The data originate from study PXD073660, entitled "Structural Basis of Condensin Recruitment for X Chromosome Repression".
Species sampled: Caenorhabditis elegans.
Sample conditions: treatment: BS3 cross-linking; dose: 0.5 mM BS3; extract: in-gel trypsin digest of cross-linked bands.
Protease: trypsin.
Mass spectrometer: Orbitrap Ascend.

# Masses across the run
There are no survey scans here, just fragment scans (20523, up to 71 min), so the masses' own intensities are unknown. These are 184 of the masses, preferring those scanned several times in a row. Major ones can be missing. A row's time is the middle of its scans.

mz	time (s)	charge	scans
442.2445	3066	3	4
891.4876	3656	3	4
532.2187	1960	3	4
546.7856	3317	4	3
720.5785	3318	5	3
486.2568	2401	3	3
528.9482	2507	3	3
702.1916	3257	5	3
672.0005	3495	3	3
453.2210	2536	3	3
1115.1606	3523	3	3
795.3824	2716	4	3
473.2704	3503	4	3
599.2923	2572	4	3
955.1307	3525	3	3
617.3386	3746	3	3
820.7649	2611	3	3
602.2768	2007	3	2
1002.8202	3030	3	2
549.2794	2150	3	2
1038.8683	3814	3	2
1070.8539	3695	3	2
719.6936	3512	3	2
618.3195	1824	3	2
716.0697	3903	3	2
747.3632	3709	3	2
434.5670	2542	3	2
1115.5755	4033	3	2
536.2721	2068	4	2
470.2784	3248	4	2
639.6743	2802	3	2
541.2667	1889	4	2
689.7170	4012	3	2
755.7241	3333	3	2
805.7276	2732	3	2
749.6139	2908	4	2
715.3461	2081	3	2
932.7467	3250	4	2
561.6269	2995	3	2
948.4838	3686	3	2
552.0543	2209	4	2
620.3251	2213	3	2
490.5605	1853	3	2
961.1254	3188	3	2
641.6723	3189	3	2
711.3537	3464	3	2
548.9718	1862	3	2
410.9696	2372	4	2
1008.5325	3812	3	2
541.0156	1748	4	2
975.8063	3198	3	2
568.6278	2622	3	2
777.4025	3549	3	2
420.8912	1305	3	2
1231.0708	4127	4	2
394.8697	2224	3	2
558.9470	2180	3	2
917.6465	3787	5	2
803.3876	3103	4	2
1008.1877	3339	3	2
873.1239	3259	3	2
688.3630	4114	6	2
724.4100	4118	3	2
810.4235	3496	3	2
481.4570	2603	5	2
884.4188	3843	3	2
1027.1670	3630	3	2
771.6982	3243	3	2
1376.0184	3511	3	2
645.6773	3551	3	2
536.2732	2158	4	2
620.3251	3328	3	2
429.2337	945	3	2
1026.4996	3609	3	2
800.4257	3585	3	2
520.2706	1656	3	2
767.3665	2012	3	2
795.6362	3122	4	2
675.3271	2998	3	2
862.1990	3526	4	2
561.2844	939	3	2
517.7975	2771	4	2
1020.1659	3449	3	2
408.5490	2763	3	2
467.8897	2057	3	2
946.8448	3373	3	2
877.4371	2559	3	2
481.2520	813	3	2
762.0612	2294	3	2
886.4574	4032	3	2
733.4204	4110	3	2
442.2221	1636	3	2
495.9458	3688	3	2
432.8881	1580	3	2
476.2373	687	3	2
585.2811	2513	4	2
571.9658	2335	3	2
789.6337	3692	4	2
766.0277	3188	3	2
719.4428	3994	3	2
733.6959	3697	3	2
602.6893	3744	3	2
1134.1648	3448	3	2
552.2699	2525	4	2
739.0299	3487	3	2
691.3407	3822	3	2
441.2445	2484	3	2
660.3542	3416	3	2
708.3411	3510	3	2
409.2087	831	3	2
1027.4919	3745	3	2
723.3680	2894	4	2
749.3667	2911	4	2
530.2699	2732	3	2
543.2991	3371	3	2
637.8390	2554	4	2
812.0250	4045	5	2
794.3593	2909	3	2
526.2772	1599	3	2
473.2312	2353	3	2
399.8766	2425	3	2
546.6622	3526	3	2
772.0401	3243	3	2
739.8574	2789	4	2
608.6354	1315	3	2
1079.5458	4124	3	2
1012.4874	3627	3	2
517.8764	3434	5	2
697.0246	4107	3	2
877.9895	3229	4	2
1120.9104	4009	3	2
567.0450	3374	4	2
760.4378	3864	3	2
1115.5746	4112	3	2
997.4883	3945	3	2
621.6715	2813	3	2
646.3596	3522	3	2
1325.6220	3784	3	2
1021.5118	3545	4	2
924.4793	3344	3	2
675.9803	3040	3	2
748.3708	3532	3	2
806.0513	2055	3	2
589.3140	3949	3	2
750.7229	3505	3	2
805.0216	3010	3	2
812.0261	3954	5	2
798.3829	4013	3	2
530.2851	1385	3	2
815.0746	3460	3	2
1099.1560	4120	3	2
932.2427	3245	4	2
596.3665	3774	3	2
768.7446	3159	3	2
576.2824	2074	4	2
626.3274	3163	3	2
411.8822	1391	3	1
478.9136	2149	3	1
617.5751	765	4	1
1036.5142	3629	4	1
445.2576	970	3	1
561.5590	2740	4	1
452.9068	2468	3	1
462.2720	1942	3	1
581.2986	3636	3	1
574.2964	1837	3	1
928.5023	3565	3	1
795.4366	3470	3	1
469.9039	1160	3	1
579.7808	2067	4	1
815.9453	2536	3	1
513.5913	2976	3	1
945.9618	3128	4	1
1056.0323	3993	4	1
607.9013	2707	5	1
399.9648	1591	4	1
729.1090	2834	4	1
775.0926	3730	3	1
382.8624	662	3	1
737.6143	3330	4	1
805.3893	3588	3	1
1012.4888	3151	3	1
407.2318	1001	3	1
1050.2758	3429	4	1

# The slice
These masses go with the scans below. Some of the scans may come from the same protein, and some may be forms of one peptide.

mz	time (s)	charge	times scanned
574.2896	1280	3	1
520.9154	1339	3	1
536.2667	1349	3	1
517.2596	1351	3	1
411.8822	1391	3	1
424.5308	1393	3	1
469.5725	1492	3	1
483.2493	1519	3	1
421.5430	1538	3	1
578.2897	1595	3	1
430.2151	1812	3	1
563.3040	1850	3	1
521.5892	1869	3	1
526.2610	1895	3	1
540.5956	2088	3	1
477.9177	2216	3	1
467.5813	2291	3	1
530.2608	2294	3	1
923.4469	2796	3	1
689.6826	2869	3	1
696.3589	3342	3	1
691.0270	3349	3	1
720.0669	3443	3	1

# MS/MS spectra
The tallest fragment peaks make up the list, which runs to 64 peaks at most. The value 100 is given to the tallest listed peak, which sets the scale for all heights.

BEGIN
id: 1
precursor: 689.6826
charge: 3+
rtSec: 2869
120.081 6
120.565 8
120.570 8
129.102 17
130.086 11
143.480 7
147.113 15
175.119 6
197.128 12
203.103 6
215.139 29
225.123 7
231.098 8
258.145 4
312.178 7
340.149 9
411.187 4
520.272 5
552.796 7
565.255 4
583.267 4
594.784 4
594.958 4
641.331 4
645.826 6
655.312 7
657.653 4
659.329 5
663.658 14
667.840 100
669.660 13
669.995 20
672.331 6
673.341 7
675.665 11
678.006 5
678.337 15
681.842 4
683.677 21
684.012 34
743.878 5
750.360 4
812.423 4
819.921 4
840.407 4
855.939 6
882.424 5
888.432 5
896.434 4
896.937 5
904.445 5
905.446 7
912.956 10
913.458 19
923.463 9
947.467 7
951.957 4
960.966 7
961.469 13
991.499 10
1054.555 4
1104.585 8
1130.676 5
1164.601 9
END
Putative IDs:
* ELDALNRELQLTEASSQK plus a sodium ion in place of a proton (+21.982 Da), site not determined, fairly high
From: Mitotic chromosome and X-chromosome-associated protein mix-1 (mix-1, Q09591)
Assigned peaks:
m/z 147.11: y1
m/z 225.12: y4²⁺
m/z 520.27: y5
m/z 750.36: y7
m/z 991.50: y9
m/z 1104.59: y10
m/z 552.80: y10²⁺
m/z 819.92: y14²⁺
m/z 912.96: y16²⁺
m/z 812.42: b7
m/z 896.94: b16²⁺
m/z 960.97: b17²⁺
m/z 129.10: y1-H2O
m/z 130.09: y1-NH3
m/z 258.15: y2-NH3
m/z 904.45: y16-NH3²⁺
m/z 340.15: b3-H2O
m/z 411.19: b4-H2O
m/z 888.43: b16-NH3²⁺
m/z 951.96: b17-H2O²⁺
m/z 215.14: a2
m/z 683.68: parent-H2O³⁺
m/z 684.01: parent-NH3³⁺
m/z 913.46: y16²⁺+i
m/z 961.47: b17²⁺+i

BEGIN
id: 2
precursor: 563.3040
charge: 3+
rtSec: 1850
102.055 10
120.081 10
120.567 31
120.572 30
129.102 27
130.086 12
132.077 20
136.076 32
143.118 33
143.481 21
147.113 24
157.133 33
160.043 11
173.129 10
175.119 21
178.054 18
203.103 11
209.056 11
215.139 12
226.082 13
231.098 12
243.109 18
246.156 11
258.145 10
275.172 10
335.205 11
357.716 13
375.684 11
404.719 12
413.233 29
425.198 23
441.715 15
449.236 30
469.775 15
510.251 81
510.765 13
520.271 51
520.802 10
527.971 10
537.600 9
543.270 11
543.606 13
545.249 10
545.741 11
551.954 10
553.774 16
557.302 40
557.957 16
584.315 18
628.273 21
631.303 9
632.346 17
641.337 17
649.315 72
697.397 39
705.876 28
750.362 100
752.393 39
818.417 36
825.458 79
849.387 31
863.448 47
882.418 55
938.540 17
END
Compared with scan 1, this peptide measures about 379.14 Da lighter. Shared peaks include that scan's y1, y5 and y7.
Putative IDs:
* ALNRELQLTEASSQK, high
From: Mitotic chromosome and X-chromosome-associated protein mix-1 (mix-1, Q09591)
Assigned peaks:
m/z 147.11: y1
m/z 275.17: y2
m/z 449.24: y4
m/z 520.27: y5
m/z 649.32: y6
m/z 750.36: y7
m/z 375.68: y7²⁺
m/z 863.45: y8
m/z 752.39: y13²⁺
m/z 584.32: b5
m/z 697.40: b6
m/z 825.46: b7
m/z 413.23: b7²⁺
m/z 938.54: b8
m/z 469.78: b8²⁺
m/z 129.10: y1-H2O
m/z 130.09: y1-NH3
m/z 258.15: y2-NH3
m/z 631.30: y6-H2O
m/z 404.72: b7-NH3²⁺
m/z 157.13: a2
m/z 557.30: parent-H2O³⁺
m/z 203.10: TE-CO internal
m/z 215.14: LT internal
m/z 231.10: TE internal
m/z 102.06: Imm-E

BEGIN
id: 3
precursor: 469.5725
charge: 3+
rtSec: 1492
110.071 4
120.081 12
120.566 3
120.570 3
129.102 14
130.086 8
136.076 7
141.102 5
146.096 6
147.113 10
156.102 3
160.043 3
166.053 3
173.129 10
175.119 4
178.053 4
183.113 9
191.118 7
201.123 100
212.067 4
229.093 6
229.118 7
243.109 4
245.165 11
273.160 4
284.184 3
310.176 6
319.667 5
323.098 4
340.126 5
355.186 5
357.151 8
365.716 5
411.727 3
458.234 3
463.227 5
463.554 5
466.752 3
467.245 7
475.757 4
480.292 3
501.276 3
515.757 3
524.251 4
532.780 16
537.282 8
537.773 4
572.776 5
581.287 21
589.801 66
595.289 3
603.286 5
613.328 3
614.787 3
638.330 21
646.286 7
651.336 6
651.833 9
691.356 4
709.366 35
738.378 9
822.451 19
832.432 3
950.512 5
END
Putative IDs:
* DLNNQLATAM[Dioxidation]RK, fairly high
From: Mitotic chromosome and X-chromosome-associated protein mix-1 (mix-1, Q09591)
Assigned peaks:
m/z 147.11: y1
m/z 537.28: y4
m/z 638.33: y5
m/z 319.67: y5²⁺
m/z 709.37: y6
m/z 355.19: y6²⁺
m/z 822.45: y7
m/z 411.73: y7²⁺
m/z 950.51: y8
m/z 475.76: y8²⁺
m/z 532.78: y9²⁺
m/z 589.80: y10²⁺
m/z 229.12: b2
m/z 129.10: y1-H2O
m/z 130.09: y1-NH3
m/z 691.36: y6-H2O
m/z 466.75: y8-H2O²⁺
m/z 467.25: y8-NH3²⁺
m/z 581.29: y10-NH3²⁺
m/z 201.12: a2
m/z 229.09: NN internal
m/z 243.11: NQ internal
m/z 357.15: NNQ internal

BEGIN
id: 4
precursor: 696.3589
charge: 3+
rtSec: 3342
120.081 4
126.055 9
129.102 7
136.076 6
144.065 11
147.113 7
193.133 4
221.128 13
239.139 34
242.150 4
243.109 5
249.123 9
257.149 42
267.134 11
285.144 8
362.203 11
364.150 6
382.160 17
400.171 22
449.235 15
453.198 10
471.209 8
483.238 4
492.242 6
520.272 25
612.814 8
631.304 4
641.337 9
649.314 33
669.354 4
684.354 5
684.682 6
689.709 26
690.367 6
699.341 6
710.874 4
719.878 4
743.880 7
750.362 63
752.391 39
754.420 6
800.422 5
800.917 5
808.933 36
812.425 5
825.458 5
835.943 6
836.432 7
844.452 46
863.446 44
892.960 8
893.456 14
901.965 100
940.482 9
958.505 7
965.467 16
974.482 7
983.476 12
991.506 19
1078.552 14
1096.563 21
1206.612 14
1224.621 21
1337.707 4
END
Putative IDs: unassigned

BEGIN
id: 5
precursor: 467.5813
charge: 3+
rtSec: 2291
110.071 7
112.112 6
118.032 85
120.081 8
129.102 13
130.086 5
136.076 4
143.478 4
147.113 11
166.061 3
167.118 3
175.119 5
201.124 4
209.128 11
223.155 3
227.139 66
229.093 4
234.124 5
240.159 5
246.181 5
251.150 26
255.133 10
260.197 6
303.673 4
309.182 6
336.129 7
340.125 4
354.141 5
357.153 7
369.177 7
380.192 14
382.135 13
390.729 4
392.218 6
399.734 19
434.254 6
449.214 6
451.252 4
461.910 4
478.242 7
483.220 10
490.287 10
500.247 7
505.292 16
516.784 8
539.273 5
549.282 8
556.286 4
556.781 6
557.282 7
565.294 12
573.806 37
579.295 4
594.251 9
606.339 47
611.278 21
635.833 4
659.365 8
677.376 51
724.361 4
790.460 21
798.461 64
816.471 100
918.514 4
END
Putative IDs:
* [Delta:H(2)C(2)]-DLNNQLATAMRK, fairly high
From: Mitotic chromosome and X-chromosome-associated protein mix-1 (mix-1, Q09591)
Assigned peaks:
m/z 147.11: y1
m/z 434.25: y3
m/z 505.29: y4
m/z 606.34: y5
m/z 303.67: y5²⁺
m/z 677.38: y6
m/z 790.46: y7
m/z 918.51: y8
m/z 516.78: y9²⁺
m/z 573.81: y10²⁺
m/z 255.13: b2
m/z 369.18: b3
m/z 483.22: b4
m/z 611.28: b5
m/z 724.36: b6
m/z 129.10: y1-H2O
m/z 130.09: y1-NH3
m/z 659.37: y6-H2O
m/z 451.25: y8-NH3²⁺
m/z 565.29: y10-NH3²⁺
m/z 594.25: b5-NH3
m/z 227.14: a2
m/z 461.91: parent-NH3³⁺
m/z 229.09: NN internal
m/z 357.15: NNQ internal

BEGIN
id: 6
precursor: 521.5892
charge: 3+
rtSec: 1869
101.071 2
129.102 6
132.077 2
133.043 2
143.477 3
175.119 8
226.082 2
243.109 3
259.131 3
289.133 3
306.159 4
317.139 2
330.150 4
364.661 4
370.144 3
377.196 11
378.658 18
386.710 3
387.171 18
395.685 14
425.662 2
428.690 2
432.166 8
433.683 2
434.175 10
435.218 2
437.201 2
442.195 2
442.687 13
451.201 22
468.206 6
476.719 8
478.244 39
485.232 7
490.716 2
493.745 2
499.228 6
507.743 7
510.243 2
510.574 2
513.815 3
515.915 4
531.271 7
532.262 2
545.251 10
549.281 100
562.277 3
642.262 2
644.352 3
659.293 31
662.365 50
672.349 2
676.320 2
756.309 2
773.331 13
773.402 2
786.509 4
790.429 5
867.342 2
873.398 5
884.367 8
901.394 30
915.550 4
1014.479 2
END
Putative IDs:
* C[Carbamidomethyl]RDLNNQLATAMR, high
From: Mitotic chromosome and X-chromosome-associated protein mix-1 (mix-1, Q09591)
Assigned peaks:
m/z 175.12: y1
m/z 306.16: y2
m/z 377.20: y3
m/z 478.24: y4
m/z 549.28: y5
m/z 662.37: y6
m/z 790.43: y7
m/z 317.14: b2
m/z 432.17: b3
m/z 545.25: b4
m/z 659.29: b5
m/z 330.15: b5²⁺
m/z 773.33: b6
m/z 387.17: b6²⁺
m/z 901.39: b7
m/z 451.20: b7²⁺
m/z 1014.48: b8
m/z 507.74: b8²⁺
m/z 289.13: y2-NH3
m/z 531.27: y5-H2O
m/z 644.35: y6-H2O
m/z 773.40: y7-NH3
m/z 386.71: y7-H2O²⁺
m/z 642.26: b5-NH3
m/z 756.31: b6-NH3
m/z 378.66: b6-NH3²⁺
m/z 884.37: b7-NH3
m/z 442.20: b7-H2O²⁺
m/z 442.69: b7-NH3²⁺
m/z 499.23: b8-NH3²⁺
m/z 133.04: a1
m/z 873.40: a7
m/z 515.92: parent-NH3³⁺
m/z 243.11: NQ internal
m/z 101.07: Imm-Q

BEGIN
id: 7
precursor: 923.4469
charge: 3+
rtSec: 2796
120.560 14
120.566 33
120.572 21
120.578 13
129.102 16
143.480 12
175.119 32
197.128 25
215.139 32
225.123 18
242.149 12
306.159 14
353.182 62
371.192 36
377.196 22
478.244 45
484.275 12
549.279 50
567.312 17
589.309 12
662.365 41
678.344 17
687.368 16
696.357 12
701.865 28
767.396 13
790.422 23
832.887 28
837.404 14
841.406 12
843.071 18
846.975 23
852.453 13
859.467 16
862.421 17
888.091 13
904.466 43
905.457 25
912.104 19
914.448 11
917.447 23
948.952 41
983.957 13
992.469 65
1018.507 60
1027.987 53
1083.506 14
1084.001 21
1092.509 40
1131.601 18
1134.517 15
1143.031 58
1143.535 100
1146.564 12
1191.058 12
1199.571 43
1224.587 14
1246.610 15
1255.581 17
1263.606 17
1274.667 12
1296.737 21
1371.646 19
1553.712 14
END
Against scan 6, the neutral mass is about 1205.57 Da heavier. Shared peaks include that scan's y1, y2, y3, y4, y5, y6 and y7.
Putative IDs:
* ELQLTEASSQKC[Trioxidation]RDLNNQLATAMR, fairly high
From: Mitotic chromosome and X-chromosome-associated protein mix-1 (mix-1, Q09591)
Assigned peaks:
m/z 175.12: y1
m/z 306.16: y2
m/z 377.20: y3
m/z 478.24: y4
m/z 549.28: y5
m/z 662.37: y6
m/z 790.42: y7
m/z 904.47: y8
m/z 1018.51: y9
m/z 1131.60: y10
m/z 1246.61: y11
m/z 701.87: y12²⁺
m/z 1553.71: y13
m/z 841.41: y14²⁺
m/z 948.95: y16²⁺
m/z 992.47: y17²⁺
m/z 1027.99: y18²⁺
m/z 1092.51: y19²⁺
m/z 1143.03: y20²⁺
m/z 1199.57: y21²⁺
m/z 1263.61: y22²⁺
m/z 371.19: b3
m/z 484.28: b4
m/z 832.89: y14-NH3²⁺
m/z 983.96: y17-NH3²⁺
m/z 1083.51: y19-H2O²⁺
m/z 1084.00: y19-NH3²⁺
m/z 1134.52: y20-NH3²⁺
m/z 1191.06: y21-NH3²⁺
m/z 225.12: b2-H2O
m/z 353.18: b3-H2O
m/z 567.31: b5-H2O
m/z 696.36: b6-H2O
m/z 767.40: b7-H2O
m/z 215.14: a2
m/z 917.45: parent-H2O³⁺
m/z 242.15: LQ internal
m/z 1143.54: y20²⁺+i

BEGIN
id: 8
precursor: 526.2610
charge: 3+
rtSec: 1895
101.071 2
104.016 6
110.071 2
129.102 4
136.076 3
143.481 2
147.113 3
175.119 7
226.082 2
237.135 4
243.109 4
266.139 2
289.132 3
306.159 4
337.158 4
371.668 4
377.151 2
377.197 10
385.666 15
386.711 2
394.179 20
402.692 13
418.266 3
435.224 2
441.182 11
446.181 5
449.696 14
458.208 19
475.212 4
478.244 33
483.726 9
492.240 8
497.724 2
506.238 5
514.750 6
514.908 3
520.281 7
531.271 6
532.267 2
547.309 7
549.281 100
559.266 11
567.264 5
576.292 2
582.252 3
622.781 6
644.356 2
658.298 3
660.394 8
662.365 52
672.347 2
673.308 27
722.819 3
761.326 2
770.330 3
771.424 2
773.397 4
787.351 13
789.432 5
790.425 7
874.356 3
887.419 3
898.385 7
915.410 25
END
Relative to scan 6, the neutral mass is about 14.02 Da heavier. The peaks in common include that scan's y1, y2, y3, y4, y5, y6 and y7. Shifted by that mass, divided by the ion's charge: scan 6's b3 to 446.18, b4 to 559.27, b5 to 673.31, b5²⁺ to 337.16, b6 to 787.35.
Putative IDs:
* C[Carbamidomethyl]R[Methyl]DLNNQLATAMR, medium
* C[Carbamidomethyl]RD[Methyl]LNNQLATAMR, very low
From: Mitotic chromosome and X-chromosome-associated protein mix-1 (mix-1, Q09591)
Assigned peaks, taking the likeliest candidate:
m/z 175.12: y1
m/z 306.16: y2
m/z 377.20: y3
m/z 478.24: y4
m/z 549.28: y5
m/z 662.37: y6
m/z 790.43: y7
m/z 446.18: b3
m/z 559.27: b4
m/z 673.31: b5
m/z 337.16: b5²⁺
m/z 787.35: b6
m/z 394.18: b6²⁺
m/z 915.41: b7
m/z 458.21: b7²⁺
m/z 514.75: b8²⁺
m/z 289.13: y2-NH3
m/z 531.27: y5-H2O
m/z 266.14: y5-H2O²⁺
m/z 644.36: y6-H2O
m/z 773.40: y7-NH3
m/z 386.71: y7-H2O²⁺
m/z 770.33: b6-NH3
m/z 385.67: b6-NH3²⁺
m/z 898.39: b7-NH3
m/z 449.70: b7-NH3²⁺
m/z 506.24: b8-NH3²⁺
m/z 887.42: a7
m/z 243.11: NQ internal
m/z 101.07: Imm-Q

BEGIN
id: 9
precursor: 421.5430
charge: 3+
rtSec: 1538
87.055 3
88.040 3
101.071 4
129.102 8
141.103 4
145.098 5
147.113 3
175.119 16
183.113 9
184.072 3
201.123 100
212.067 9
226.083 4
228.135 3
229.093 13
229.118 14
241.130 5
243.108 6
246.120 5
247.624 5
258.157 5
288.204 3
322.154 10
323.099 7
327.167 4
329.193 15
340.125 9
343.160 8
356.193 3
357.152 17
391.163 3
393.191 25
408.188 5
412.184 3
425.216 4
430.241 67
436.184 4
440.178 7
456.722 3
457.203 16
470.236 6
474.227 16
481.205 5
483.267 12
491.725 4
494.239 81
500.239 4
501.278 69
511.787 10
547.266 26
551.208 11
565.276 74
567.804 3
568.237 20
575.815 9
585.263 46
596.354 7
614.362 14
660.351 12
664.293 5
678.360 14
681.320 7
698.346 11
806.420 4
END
Relative to scan 3, the neutral mass is about 144.09 Da lighter. The peaks in common include scan 3's b2. Moved by the same mass, divided by the ion's charge: scan 3's y4 to 393.19 (y3 here), y5 to 494.24 (y4 here), y5²⁺ to 247.62 (y4²⁺ here), y6 to 565.28 (y5 here), y7 to 678.36 (y6 here).
Putative IDs:
* DLNNQLATAM[Oxidation]R, high
From: Mitotic chromosome and X-chromosome-associated protein mix-1 (mix-1, Q09591)
Assigned peaks:
m/z 175.12: y1
m/z 322.15: y2
m/z 393.19: y3
m/z 494.24: y4
m/z 247.62: y4²⁺
m/z 565.28: y5
m/z 678.36: y6
m/z 806.42: y7
m/z 229.12: b2
m/z 343.16: b3
m/z 457.20: b4
m/z 585.26: b5
m/z 698.35: b6
m/z 258.16: y2-CH4SO
m/z 329.19: y3-CH4SO
m/z 430.24: y4-CH4SO
m/z 501.28: y5-CH4SO
m/z 547.27: y5-H2O
m/z 614.36: y6-CH4SO
m/z 660.35: y6-H2O
m/z 440.18: b4-NH3
m/z 568.24: b5-NH3
m/z 681.32: b6-NH3
m/z 88.04: a1
m/z 201.12: a2
m/z 228.14: LN internal
m/z 229.09: NN internal
m/z 243.11: NQ internal
m/z 356.19: NQL internal
m/z 357.15: NNQ internal
m/z 391.16: ATAM[Oxidation] internal
m/z 470.24: LNNQ internal
m/z 87.06: Imm-N
m/z 101.07: Imm-Q

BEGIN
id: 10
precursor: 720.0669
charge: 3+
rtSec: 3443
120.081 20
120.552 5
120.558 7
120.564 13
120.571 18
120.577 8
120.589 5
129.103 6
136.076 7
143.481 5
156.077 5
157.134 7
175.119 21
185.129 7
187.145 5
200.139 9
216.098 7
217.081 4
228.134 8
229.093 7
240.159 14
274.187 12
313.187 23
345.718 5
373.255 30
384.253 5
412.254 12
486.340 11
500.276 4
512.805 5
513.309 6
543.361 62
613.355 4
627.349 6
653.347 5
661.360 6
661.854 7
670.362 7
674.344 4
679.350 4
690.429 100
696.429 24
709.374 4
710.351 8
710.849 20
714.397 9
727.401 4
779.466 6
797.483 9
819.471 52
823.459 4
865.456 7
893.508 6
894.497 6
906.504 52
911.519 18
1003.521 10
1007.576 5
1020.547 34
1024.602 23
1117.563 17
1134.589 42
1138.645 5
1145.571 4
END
Putative IDs:
* KLAQVK[Formyl]TNINNSEFGIVVR, fairly high
From: Mitotic chromosome and X-chromosome-associated protein mix-1 (mix-1, Q09591)
Assigned peaks:
m/z 175.12: y1
m/z 274.19: y2
m/z 373.26: y3
m/z 486.34: y4
m/z 543.36: y5
m/z 690.43: y6
m/z 345.72: y6²⁺
m/z 819.47: y7
m/z 906.50: y8
m/z 1020.55: y9
m/z 1134.59: y10
m/z 797.48: b7
m/z 911.52: b8
m/z 1024.60: b9
m/z 512.81: b9²⁺
m/z 1138.65: b10
m/z 670.36: b12²⁺
m/z 1003.52: y9-NH3
m/z 1117.56: y10-NH3
m/z 893.51: b8-H2O
m/z 894.50: b8-NH3
m/z 1007.58: b9-NH3
m/z 661.36: b12-H2O²⁺
m/z 661.85: b12-NH3²⁺
m/z 714.40: parent-NH3³⁺
m/z 157.13: LA-CO internal
m/z 185.13: LA internal
m/z 200.14: QV-CO internal
m/z 216.10: TN internal
m/z 217.08: SE internal
m/z 228.13: QV internal
m/z 229.09: NN internal
m/z 313.19: LAQ internal
m/z 412.25: LAQV internal
m/z 120.08: Imm-F
m/z 513.31: b9²⁺+i

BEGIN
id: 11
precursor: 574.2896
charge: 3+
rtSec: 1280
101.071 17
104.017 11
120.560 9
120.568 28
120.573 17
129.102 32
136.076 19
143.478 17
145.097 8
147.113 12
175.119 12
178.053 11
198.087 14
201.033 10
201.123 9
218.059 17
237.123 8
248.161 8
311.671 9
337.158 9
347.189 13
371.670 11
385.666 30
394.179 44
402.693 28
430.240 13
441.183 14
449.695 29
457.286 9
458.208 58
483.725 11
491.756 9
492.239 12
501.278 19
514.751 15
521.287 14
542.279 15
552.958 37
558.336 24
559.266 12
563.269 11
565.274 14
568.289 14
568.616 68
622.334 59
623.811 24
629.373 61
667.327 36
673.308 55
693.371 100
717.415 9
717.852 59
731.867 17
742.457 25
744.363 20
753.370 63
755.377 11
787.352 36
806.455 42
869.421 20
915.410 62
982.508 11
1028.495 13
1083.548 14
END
Putative IDs:
* C[Carbamidomethyl]R[Methyl]DLNNQLATAM[Oxidation]RK, medium
* C[Carbamidomethyl]RD[Methyl]LNNQLATAM[Oxidation]RK, very low
From: Mitotic chromosome and X-chromosome-associated protein mix-1 (mix-1, Q09591)
Assigned peaks, taking the likeliest candidate:
m/z 147.11: y1
m/z 521.29: y4
m/z 622.33: y5
m/z 311.67: y5²⁺
m/z 693.37: y6
m/z 347.19: y6²⁺
m/z 806.46: y7
m/z 559.27: b4
m/z 673.31: b5
m/z 337.16: b5²⁺
m/z 787.35: b6
m/z 394.18: b6²⁺
m/z 915.41: b7
m/z 458.21: b7²⁺
m/z 1028.50: b8
m/z 514.75: b8²⁺
m/z 129.10: y1-H2O
m/z 457.29: y4-CH4SO
m/z 558.34: y5-CH4SO
m/z 629.37: y6-CH4SO
m/z 742.46: y7-CH4SO
m/z 385.67: b6-NH3²⁺
m/z 449.70: b7-NH3²⁺
m/z 552.96: parent-CH4SO³⁺
m/z 568.29: parent-H2O³⁺
m/z 568.62: parent-NH3³⁺
m/z 101.07: Imm-Q

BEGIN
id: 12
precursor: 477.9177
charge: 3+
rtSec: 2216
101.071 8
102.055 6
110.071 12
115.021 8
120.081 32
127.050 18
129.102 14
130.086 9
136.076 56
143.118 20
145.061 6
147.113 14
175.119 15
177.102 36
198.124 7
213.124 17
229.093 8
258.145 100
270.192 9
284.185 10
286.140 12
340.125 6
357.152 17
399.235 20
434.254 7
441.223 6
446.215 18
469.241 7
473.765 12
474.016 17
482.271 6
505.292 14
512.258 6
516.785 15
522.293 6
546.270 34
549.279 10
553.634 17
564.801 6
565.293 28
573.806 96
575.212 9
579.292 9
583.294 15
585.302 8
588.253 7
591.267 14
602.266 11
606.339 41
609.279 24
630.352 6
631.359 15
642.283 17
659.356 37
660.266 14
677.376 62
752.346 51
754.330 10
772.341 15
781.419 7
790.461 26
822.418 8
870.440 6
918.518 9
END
Putative IDs:
* [Carbamidomethyl]-DLNNQLATAMRK, low
* D[Carbamidomethyl]LNNQLATAMRK, low
From: Mitotic chromosome and X-chromosome-associated protein mix-1 (mix-1, Q09591)
Assigned peaks, taking the likeliest candidate:
m/z 147.11: y1
m/z 434.25: y3
m/z 505.29: y4
m/z 606.34: y5
m/z 677.38: y6
m/z 790.46: y7
m/z 918.52: y8
m/z 516.79: y9²⁺
m/z 573.81: y10²⁺
m/z 630.35: y11²⁺
m/z 286.14: b2
m/z 642.28: b5
m/z 129.10: y1-H2O
m/z 130.09: y1-NH3
m/z 564.80: y10-H2O²⁺
m/z 565.29: y10-NH3²⁺
m/z 145.06: a1
m/z 258.15: a2
m/z 229.09: NN internal
m/z 357.15: NNQ internal
m/z 101.07: Imm-Q

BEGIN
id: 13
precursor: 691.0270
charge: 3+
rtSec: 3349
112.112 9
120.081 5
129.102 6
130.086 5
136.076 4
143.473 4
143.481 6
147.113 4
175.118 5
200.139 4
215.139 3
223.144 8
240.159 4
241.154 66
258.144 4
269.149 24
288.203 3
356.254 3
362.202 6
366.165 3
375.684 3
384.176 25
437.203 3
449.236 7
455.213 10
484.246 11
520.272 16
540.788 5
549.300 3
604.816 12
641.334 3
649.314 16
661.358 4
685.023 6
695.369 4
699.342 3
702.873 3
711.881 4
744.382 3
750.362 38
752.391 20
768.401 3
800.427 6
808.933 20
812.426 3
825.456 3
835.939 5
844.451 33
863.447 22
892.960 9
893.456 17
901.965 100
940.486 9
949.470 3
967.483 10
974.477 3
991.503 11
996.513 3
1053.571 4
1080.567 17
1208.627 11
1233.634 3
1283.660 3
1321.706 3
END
Compared with scan 1, the neutral mass is about 4.03 Da heavier. Recurring here: scan 1's y1, y5, y7 and y9.
Putative IDs:
* [Delta:H(2)C(2)]-ELDALNRELQLTEASSQK, medium
From: Mitotic chromosome and X-chromosome-associated protein mix-1 (mix-1, Q09591), if the peptide is right
Assigned peaks:
m/z 147.11: y1
m/z 362.20: y3
m/z 449.24: y4
m/z 520.27: y5
m/z 649.31: y6
m/z 750.36: y7
m/z 375.68: y7²⁺
m/z 863.45: y8
m/z 991.50: y9
m/z 1233.63: y11
m/z 695.37: y12²⁺
m/z 752.39: y13²⁺
m/z 808.93: y14²⁺
m/z 844.45: y15²⁺
m/z 901.97: y16²⁺
m/z 269.15: b2
m/z 384.18: b3
m/z 455.21: b4
m/z 967.48: b8
m/z 484.25: b8²⁺
m/z 1080.57: b9
m/z 540.79: b9²⁺
m/z 1208.63: b10
m/z 604.82: b10²⁺
m/z 1321.71: b11
m/z 661.36: b11²⁺
m/z 711.88: b12²⁺
m/z 129.10: y1-H2O
m/z 130.09: y1-NH3
m/z 258.14: y2-NH3
m/z 974.48: y9-NH3
m/z 800.43: y14-NH3²⁺
m/z 835.94: y15-NH3²⁺
m/z 892.96: y16-H2O²⁺
m/z 893.46: y16-NH3²⁺
m/z 366.17: b3-H2O
m/z 437.20: b4-H2O
m/z 949.47: b8-H2O
m/z 702.87: b12-H2O²⁺
m/z 241.15: a2
m/z 685.02: parent-H2O³⁺
m/z 215.14: LT internal

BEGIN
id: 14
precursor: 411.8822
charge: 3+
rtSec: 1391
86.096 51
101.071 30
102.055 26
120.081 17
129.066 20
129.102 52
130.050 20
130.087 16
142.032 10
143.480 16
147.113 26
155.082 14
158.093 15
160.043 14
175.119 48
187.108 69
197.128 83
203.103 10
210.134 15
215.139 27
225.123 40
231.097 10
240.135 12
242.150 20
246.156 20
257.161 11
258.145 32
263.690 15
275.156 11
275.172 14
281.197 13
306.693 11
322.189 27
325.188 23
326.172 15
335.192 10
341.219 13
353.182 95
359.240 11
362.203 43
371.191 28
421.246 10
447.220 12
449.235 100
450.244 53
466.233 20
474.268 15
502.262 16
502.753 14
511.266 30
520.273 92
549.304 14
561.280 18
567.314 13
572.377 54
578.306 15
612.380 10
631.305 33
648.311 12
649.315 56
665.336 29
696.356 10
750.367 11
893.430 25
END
Relative to scan 2, this peptide measures about 454.27 Da lighter. Shared peaks include scan 2's y1, y2, y4, y5, y6 and y7. Moved by the same mass: scan 2's b7 to 371.19 (b3 here).
Putative IDs:
* ELQLTEASSQK, high
From: Mitotic chromosome and X-chromosome-associated protein mix-1 (mix-1, Q09591)
Assigned peaks:
m/z 147.11: y1
m/z 275.17: y2
m/z 362.20: y3
m/z 449.24: y4
m/z 225.12: y4²⁺
m/z 520.27: y5
m/z 649.32: y6
m/z 750.37: y7
m/z 371.19: b3
m/z 129.10: y1-H2O
m/z 130.09: y1-NH3
m/z 257.16: y2-H2O
m/z 258.15: y2-NH3
m/z 502.26: y5-H2O
m/z 631.31: y6-H2O
m/z 353.18: b3-H2O
m/z 567.31: b5-H2O
m/z 696.36: b6-H2O
m/z 102.06: a1
m/z 215.14: a2
m/z 203.10: TE-CO internal
m/z 231.10: TE internal
m/z 242.15: LQ internal
m/z 86.10: Imm-L/I
m/z 101.07: Imm-Q
Probably co-isolated: DVKPMSQQFR [z=3] - y1 175.12, y2 322.19, y3 450.24, y4 578.31, y5 665.34, y7 893.43

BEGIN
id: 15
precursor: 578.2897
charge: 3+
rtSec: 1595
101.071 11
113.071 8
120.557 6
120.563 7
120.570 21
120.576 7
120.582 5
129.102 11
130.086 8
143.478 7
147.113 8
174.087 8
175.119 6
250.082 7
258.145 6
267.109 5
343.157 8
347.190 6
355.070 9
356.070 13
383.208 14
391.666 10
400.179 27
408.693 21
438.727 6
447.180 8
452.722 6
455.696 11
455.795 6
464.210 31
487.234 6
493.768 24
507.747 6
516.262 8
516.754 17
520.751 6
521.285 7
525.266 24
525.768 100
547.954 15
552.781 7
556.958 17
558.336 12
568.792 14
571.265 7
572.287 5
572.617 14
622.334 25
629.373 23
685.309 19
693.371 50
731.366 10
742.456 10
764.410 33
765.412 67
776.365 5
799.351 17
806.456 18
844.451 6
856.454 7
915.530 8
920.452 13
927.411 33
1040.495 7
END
Putative IDs:
* [Delta:H(2)C(2)]-C[Carbamidomethyl]RDLNNQLATAM[Oxidation]RK, medium
From: Mitotic chromosome and X-chromosome-associated protein mix-1 (mix-1, Q09591), if the peptide is right
Assigned peaks:
m/z 147.11: y1
m/z 521.29: y4
m/z 622.33: y5
m/z 693.37: y6
m/z 347.19: y6²⁺
m/z 806.46: y7
m/z 343.16: b2
m/z 571.27: b4
m/z 685.31: b5
m/z 799.35: b6
m/z 400.18: b6²⁺
m/z 927.41: b7
m/z 464.21: b7²⁺
m/z 1040.50: b8
m/z 520.75: b8²⁺
m/z 129.10: y1-H2O
m/z 130.09: y1-NH3
m/z 558.34: y5-CH4SO
m/z 629.37: y6-CH4SO
m/z 742.46: y7-CH4SO
m/z 391.67: b6-NH3²⁺
m/z 455.70: b7-NH3²⁺
m/z 556.96: parent-CH4SO³⁺
m/z 572.29: parent-H2O³⁺
m/z 572.62: parent-NH3³⁺
m/z 101.07: Imm-Q

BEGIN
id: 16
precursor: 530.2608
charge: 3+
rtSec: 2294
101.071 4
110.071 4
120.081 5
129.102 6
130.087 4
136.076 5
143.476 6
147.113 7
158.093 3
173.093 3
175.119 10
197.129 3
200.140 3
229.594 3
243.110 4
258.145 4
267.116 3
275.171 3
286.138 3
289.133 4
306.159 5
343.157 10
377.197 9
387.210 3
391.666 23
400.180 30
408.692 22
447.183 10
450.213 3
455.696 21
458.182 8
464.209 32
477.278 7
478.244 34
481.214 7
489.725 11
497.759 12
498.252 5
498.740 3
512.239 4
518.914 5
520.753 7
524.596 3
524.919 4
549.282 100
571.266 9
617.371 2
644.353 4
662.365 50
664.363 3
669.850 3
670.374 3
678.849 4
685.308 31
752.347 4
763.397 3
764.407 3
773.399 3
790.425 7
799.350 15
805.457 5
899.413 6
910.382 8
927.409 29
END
Relative to scan 6, this peptide measures about 26.01 Da heavier. Recurring here: scan 6's y1, y2, y3, y4, y5, y6 and y7. Shifted by that mass: that scan's b2 to 343.16, b3 to 458.18, b4 to 571.27, b5 to 685.31, b6 to 799.35.
Putative IDs:
* [Delta:H(2)C(2)]-C[Carbamidomethyl]RDLNNQLATAMR, fairly high
From: Mitotic chromosome and X-chromosome-associated protein mix-1 (mix-1, Q09591)
Assigned peaks:
m/z 175.12: y1
m/z 306.16: y2
m/z 377.20: y3
m/z 478.24: y4
m/z 549.28: y5
m/z 662.37: y6
m/z 790.43: y7
m/z 343.16: b2
m/z 458.18: b3
m/z 229.59: b3²⁺
m/z 571.27: b4
m/z 286.14: b4²⁺
m/z 685.31: b5
m/z 799.35: b6
m/z 400.18: b6²⁺
m/z 927.41: b7
m/z 464.21: b7²⁺
m/z 520.75: b8²⁺
m/z 158.09: y1-NH3
m/z 289.13: y2-NH3
m/z 644.35: y6-H2O
m/z 773.40: y7-NH3
m/z 391.67: b6-NH3²⁺
m/z 910.38: b7-NH3
m/z 455.70: b7-NH3²⁺
m/z 512.24: b8-NH3²⁺
m/z 899.41: a7
m/z 173.09: AT internal
m/z 243.11: NQ internal
m/z 101.07: Imm-Q

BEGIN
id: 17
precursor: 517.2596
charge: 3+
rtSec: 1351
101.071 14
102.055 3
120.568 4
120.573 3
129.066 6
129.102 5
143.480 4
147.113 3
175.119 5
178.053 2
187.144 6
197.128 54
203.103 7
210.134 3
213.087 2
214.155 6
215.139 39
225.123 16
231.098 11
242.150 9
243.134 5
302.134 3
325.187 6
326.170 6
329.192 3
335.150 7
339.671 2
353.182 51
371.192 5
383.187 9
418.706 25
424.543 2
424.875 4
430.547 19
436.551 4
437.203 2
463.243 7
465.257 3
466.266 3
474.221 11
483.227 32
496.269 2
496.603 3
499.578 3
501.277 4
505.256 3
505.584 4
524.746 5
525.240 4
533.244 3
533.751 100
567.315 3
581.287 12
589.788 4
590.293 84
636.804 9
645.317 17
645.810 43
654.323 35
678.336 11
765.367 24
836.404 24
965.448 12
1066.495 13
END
Against scan 14, the neutral mass is about 316.13 Da heavier. The peaks in common include scan 14's b3. Shifted by that mass, divided by the ion's charge: that scan's y1 to 463.24 (y3 here), y3 to 678.34 (y5 here), y4 to 765.37 (y6 here), y4²⁺ to 383.19 (y6²⁺ here), y5 to 836.40 (y7 here).
Putative IDs:
* ELQLTEASSQKC[Carbamidomethyl]R, high
From: Mitotic chromosome and X-chromosome-associated protein mix-1 (mix-1, Q09591)
Assigned peaks:
m/z 175.12: y1
m/z 335.15: y2
m/z 463.24: y3
m/z 678.34: y5
m/z 339.67: y5²⁺
m/z 765.37: y6
m/z 383.19: y6²⁺
m/z 836.40: y7
m/z 418.71: y7²⁺
m/z 965.45: y8
m/z 483.23: y8²⁺
m/z 1066.50: y9
m/z 533.75: y9²⁺
m/z 590.29: y10²⁺
m/z 654.32: y11²⁺
m/z 436.55: y11³⁺
m/z 243.13: b2
m/z 371.19: b3
m/z 474.22: y8-H2O²⁺
m/z 524.75: y9-H2O²⁺
m/z 525.24: y9-NH3²⁺
m/z 581.29: y10-H2O²⁺
m/z 645.32: y11-H2O²⁺
m/z 645.81: y11-NH3²⁺
m/z 225.12: b2-H2O
m/z 353.18: b3-H2O
m/z 466.27: b4-H2O
m/z 567.32: b5-H2O
m/z 102.06: a1
m/z 215.14: a2
m/z 203.10: TE-CO internal
m/z 213.09: TE-H2O internal
m/z 214.16: LQ-CO internal
m/z 231.10: TE internal
m/z 242.15: LQ internal
m/z 302.13: TEA internal
m/z 101.07: Imm-Q

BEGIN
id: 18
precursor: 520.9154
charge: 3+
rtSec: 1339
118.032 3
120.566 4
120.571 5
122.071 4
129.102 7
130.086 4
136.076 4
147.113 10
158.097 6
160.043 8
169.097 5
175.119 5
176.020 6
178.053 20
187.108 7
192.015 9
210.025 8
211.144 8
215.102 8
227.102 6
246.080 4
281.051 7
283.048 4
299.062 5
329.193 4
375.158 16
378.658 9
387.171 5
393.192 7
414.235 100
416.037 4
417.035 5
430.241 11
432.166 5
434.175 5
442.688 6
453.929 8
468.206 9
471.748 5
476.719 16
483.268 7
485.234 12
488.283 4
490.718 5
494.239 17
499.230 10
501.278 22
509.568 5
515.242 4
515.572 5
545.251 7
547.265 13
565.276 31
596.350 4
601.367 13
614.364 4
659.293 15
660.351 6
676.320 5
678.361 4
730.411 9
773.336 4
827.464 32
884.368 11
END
Putative IDs: no reliable match

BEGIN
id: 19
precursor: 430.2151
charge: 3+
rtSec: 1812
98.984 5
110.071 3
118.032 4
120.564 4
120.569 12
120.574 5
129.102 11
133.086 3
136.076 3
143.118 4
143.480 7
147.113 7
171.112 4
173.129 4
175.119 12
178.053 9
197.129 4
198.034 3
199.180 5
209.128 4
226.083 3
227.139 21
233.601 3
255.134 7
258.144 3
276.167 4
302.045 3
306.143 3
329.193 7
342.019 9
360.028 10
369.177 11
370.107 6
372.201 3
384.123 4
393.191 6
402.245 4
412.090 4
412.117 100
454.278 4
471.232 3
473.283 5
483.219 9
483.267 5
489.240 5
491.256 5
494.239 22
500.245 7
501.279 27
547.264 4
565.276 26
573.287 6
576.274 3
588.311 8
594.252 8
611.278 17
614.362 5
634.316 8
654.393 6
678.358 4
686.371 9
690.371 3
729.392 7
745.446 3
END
Compared with scan 9, this peptide measures about 26.02 Da heavier. Recurring here: scan 9's y1, y3, y4, y5 and y6. Shifted by that mass: that scan's b2 to 255.13, b3 to 369.18, b4 to 483.22, b5 to 611.28.
Putative IDs:
* [Delta:H(2)C(2)]-DLNNQLATAM[Oxidation]R, fairly high
From: Mitotic chromosome and X-chromosome-associated protein mix-1 (mix-1, Q09591)
Assigned peaks:
m/z 175.12: y1
m/z 393.19: y3
m/z 494.24: y4
m/z 565.28: y5
m/z 678.36: y6
m/z 255.13: b2
m/z 369.18: b3
m/z 483.22: b4
m/z 611.28: b5
m/z 329.19: y3-CH4SO
m/z 501.28: y5-CH4SO
m/z 547.26: y5-H2O
m/z 614.36: y6-CH4SO
m/z 594.25: b5-NH3
m/z 227.14: a2

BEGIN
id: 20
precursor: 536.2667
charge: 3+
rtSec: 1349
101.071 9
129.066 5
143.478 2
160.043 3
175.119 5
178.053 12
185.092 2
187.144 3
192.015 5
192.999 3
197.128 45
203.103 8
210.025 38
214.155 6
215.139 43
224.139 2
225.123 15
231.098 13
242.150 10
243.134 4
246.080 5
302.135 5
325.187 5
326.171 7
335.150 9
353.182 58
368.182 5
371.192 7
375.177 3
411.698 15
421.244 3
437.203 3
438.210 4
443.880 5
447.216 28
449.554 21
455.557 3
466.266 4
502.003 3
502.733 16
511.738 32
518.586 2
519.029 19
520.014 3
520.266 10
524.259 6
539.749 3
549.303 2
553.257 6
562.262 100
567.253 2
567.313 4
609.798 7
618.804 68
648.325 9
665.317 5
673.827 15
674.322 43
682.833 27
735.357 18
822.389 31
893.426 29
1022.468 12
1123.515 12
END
Compared with scan 17, the neutral mass is about 57.02 Da heavier. Shared peaks include scan 17's b2, b3, y1 and y2. Moved by the same mass, divided by the ion's charge: scan 17's y3 to 520.27, y5 to 735.36, y5²⁺ to 368.18, y6 to 822.39, y6²⁺ to 411.70.
Putative IDs:
* ELQLTEASSQK[Carbamidomethyl]C[Carbamidomethyl]R, fairly high
From: Mitotic chromosome and X-chromosome-associated protein mix-1 (mix-1, Q09591)
Assigned peaks:
m/z 175.12: y1
m/z 335.15: y2
m/z 520.27: y3
m/z 648.33: y4
m/z 735.36: y5
m/z 368.18: y5²⁺
m/z 822.39: y6
m/z 411.70: y6²⁺
m/z 893.43: y7
m/z 447.22: y7²⁺
m/z 1022.47: y8
m/z 511.74: y8²⁺
m/z 1123.52: y9
m/z 562.26: y9²⁺
m/z 618.80: y10²⁺
m/z 682.83: y11²⁺
m/z 455.56: y11³⁺
m/z 243.13: b2
m/z 371.19: b3
m/z 438.21: y7-H2O²⁺
m/z 502.73: y8-H2O²⁺
m/z 553.26: y9-H2O²⁺
m/z 609.80: y10-H2O²⁺
m/z 673.83: y11-H2O²⁺
m/z 674.32: y11-NH3²⁺
m/z 225.12: b2-H2O
m/z 353.18: b3-H2O
m/z 466.27: b4-H2O
m/z 567.31: b5-H2O
m/z 215.14: a2
m/z 203.10: TE-CO internal
m/z 214.16: LQ-CO internal
m/z 231.10: TE internal
m/z 242.15: LQ internal
m/z 302.14: TEA internal
m/z 101.07: Imm-Q

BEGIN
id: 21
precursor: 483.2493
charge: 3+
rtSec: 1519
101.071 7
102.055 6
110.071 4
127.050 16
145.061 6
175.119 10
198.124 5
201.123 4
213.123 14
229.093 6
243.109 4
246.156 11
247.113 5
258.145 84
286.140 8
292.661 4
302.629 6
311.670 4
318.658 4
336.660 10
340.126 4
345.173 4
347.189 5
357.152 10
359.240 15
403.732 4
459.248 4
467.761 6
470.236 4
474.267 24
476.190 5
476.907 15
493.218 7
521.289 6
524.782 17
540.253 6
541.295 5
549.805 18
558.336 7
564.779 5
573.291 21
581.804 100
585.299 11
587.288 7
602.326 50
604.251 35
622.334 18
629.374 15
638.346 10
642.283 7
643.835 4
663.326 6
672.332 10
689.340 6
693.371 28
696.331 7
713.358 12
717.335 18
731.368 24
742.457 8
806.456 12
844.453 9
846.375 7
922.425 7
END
Putative IDs:
* [Carbamidomethyl]-DLNNQLATAM[Oxidation]RK, low
* D[Carbamidomethyl]LNNQLATAM[Oxidation]RK, low
From: Mitotic chromosome and X-chromosome-associated protein mix-1 (mix-1, Q09591)
Assigned peaks, taking the likeliest candidate:
m/z 521.29: y4
m/z 622.33: y5
m/z 311.67: y5²⁺
m/z 693.37: y6
m/z 347.19: y6²⁺
m/z 806.46: y7
m/z 403.73: y7²⁺
m/z 467.76: y8²⁺
m/z 524.78: y9²⁺
m/z 581.80: y10²⁺
m/z 638.35: y11²⁺
m/z 286.14: b2
m/z 642.28: b5
m/z 558.34: y5-CH4SO
m/z 629.37: y6-CH4SO
m/z 742.46: y7-CH4SO
m/z 459.25: y8-NH3²⁺
m/z 549.81: y10-CH4SO²⁺
m/z 573.29: y10-NH3²⁺
m/z 145.06: a1
m/z 258.15: a2
m/z 229.09: NN internal
m/z 243.11: NQ internal
m/z 357.15: NNQ internal
m/z 470.24: LNNQ internal
m/z 101.07: Imm-Q

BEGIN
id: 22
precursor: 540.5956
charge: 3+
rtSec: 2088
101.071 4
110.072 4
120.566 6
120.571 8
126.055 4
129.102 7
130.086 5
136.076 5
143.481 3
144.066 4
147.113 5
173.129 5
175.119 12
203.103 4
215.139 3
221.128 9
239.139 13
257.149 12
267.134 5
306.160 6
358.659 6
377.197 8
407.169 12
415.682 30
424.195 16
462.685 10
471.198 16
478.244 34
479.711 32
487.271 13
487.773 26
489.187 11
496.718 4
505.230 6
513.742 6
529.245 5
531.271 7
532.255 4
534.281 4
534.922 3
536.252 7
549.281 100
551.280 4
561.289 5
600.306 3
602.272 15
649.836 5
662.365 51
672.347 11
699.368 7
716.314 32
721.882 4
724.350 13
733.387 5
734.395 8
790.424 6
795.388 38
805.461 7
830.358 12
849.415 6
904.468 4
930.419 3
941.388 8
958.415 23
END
Putative IDs:
* [Carbamidomethyl]-C[Carbamidomethyl]RDLNNQLATAMR, low
* C[Carbamidomethyl]RD[Carbamidomethyl]LNNQLATAMR, very low
From: Mitotic chromosome and X-chromosome-associated protein mix-1 (mix-1, Q09591), if the peptide is right
Assigned peaks, taking the likeliest candidate:
m/z 175.12: y1
m/z 306.16: y2
m/z 377.20: y3
m/z 478.24: y4
m/z 549.28: y5
m/z 662.37: y6
m/z 790.42: y7
m/z 904.47: y8
m/z 489.19: b3
m/z 602.27: b4
m/z 716.31: b5
m/z 358.66: b5²⁺
m/z 830.36: b6
m/z 415.68: b6²⁺
m/z 958.42: b7
m/z 479.71: b7²⁺
m/z 536.25: b8²⁺
m/z 531.27: y5-H2O
m/z 532.26: y5-NH3
m/z 407.17: b6-NH3²⁺
m/z 941.39: b7-NH3
m/z 471.20: b7-NH3²⁺
m/z 930.42: a7
m/z 534.92: parent-NH3³⁺
m/z 101.07: Imm-Q

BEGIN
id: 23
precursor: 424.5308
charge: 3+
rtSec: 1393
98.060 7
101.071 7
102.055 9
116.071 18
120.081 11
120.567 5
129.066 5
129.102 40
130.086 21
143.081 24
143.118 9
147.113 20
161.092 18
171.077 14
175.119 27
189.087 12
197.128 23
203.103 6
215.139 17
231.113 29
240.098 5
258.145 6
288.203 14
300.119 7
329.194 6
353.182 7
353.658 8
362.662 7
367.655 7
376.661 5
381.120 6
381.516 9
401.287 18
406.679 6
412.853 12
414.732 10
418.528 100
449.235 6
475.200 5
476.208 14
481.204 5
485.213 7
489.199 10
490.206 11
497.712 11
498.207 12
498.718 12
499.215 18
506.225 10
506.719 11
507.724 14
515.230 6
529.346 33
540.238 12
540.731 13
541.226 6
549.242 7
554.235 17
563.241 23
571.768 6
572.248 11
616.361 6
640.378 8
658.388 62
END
Putative IDs:
* ELQLTEASSQK + a calcium ion in place of two protons (+37.947 Da) (site open), low
From: Mitotic chromosome and X-chromosome-associated protein mix-1 (mix-1, Q09591), if the peptide is right
Assigned peaks:
m/z 147.11: y1
m/z 449.24: y4
m/z 515.23: y9²⁺
m/z 571.77: y10²⁺
m/z 381.52: y10³⁺
m/z 129.10: y1-H2O
m/z 130.09: y1-NH3
m/z 258.15: y2-NH3
m/z 506.23: y9-H2O²⁺
m/z 506.72: y9-NH3²⁺
m/z 353.18: b3-H2O
m/z 102.06: a1
m/z 215.14: a2
m/z 418.53: parent-H2O³⁺
m/z 101.07: Imm-Q

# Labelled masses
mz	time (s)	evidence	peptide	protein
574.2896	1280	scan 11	C[Carbamidomethyl]R[Methyl]DLNNQLATAM[Oxidation]RK (site uncertain)	mix-1
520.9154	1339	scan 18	unknown	-
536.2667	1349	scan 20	ELQLTEASSQK[Carbamidomethyl]C[Carbamidomethyl]R	mix-1
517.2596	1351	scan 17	ELQLTEASSQKC[Carbamidomethyl]R	mix-1
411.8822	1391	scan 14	ELQLTEASSQK	mix-1
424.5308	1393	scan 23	ELQLTEASSQK with a calcium ion in place of two protons (+37.947 Da); the site is not settled (only a guess)	mix-1, if the peptide is right
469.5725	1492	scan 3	DLNNQLATAM[Dioxidation]RK	mix-1
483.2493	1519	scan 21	[Carbamidomethyl]-DLNNQLATAM[Oxidation]RK (site uncertain)	mix-1
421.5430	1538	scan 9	DLNNQLATAM[Oxidation]R	mix-1
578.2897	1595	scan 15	[Delta:H(2)C(2)]-C[Carbamidomethyl]RDLNNQLATAM[Oxidation]RK (uncertain)	mix-1, if the peptide is right
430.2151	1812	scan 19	[Delta:H(2)C(2)]-DLNNQLATAM[Oxidation]R	mix-1
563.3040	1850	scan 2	ALNRELQLTEASSQK	mix-1
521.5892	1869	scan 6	C[Carbamidomethyl]RDLNNQLATAMR	mix-1
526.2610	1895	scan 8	C[Carbamidomethyl]R[Methyl]DLNNQLATAMR (site uncertain)	mix-1
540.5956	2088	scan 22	[Carbamidomethyl]-C[Carbamidomethyl]RDLNNQLATAMR (only a guess)	mix-1, if the peptide is right
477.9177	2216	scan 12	[Carbamidomethyl]-DLNNQLATAMRK (site uncertain)	mix-1
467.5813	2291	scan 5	[Delta:H(2)C(2)]-DLNNQLATAMRK	mix-1
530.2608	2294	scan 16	[Delta:H(2)C(2)]-C[Carbamidomethyl]RDLNNQLATAMR	mix-1
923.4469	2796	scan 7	ELQLTEASSQKC[Trioxidation]RDLNNQLATAMR	mix-1
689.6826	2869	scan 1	ELDALNRELQLTEASSQK with a sodium ion in place of a proton (+21.982 Da) (unlocalised)	mix-1
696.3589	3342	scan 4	unknown	-
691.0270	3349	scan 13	[Delta:H(2)C(2)]-ELDALNRELQLTEASSQK (uncertain)	mix-1, if the peptide is right
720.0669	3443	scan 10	KLAQVK[Formyl]TNINNSEFGIVVR	mix-1

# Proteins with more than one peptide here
- Scans 1, 2, 3, 5, 6, 7, 8, 9, 10, 11, 12, 14, 16, 17, 19, 20 and 21: 10 peptides of Mitotic chromosome and X-chromosome-associated protein mix-1 (mix-1, Q09591). These scans cover residues 709-758 of its 1244 residues. Scans 13, 15, 22 and 23 may belong here too.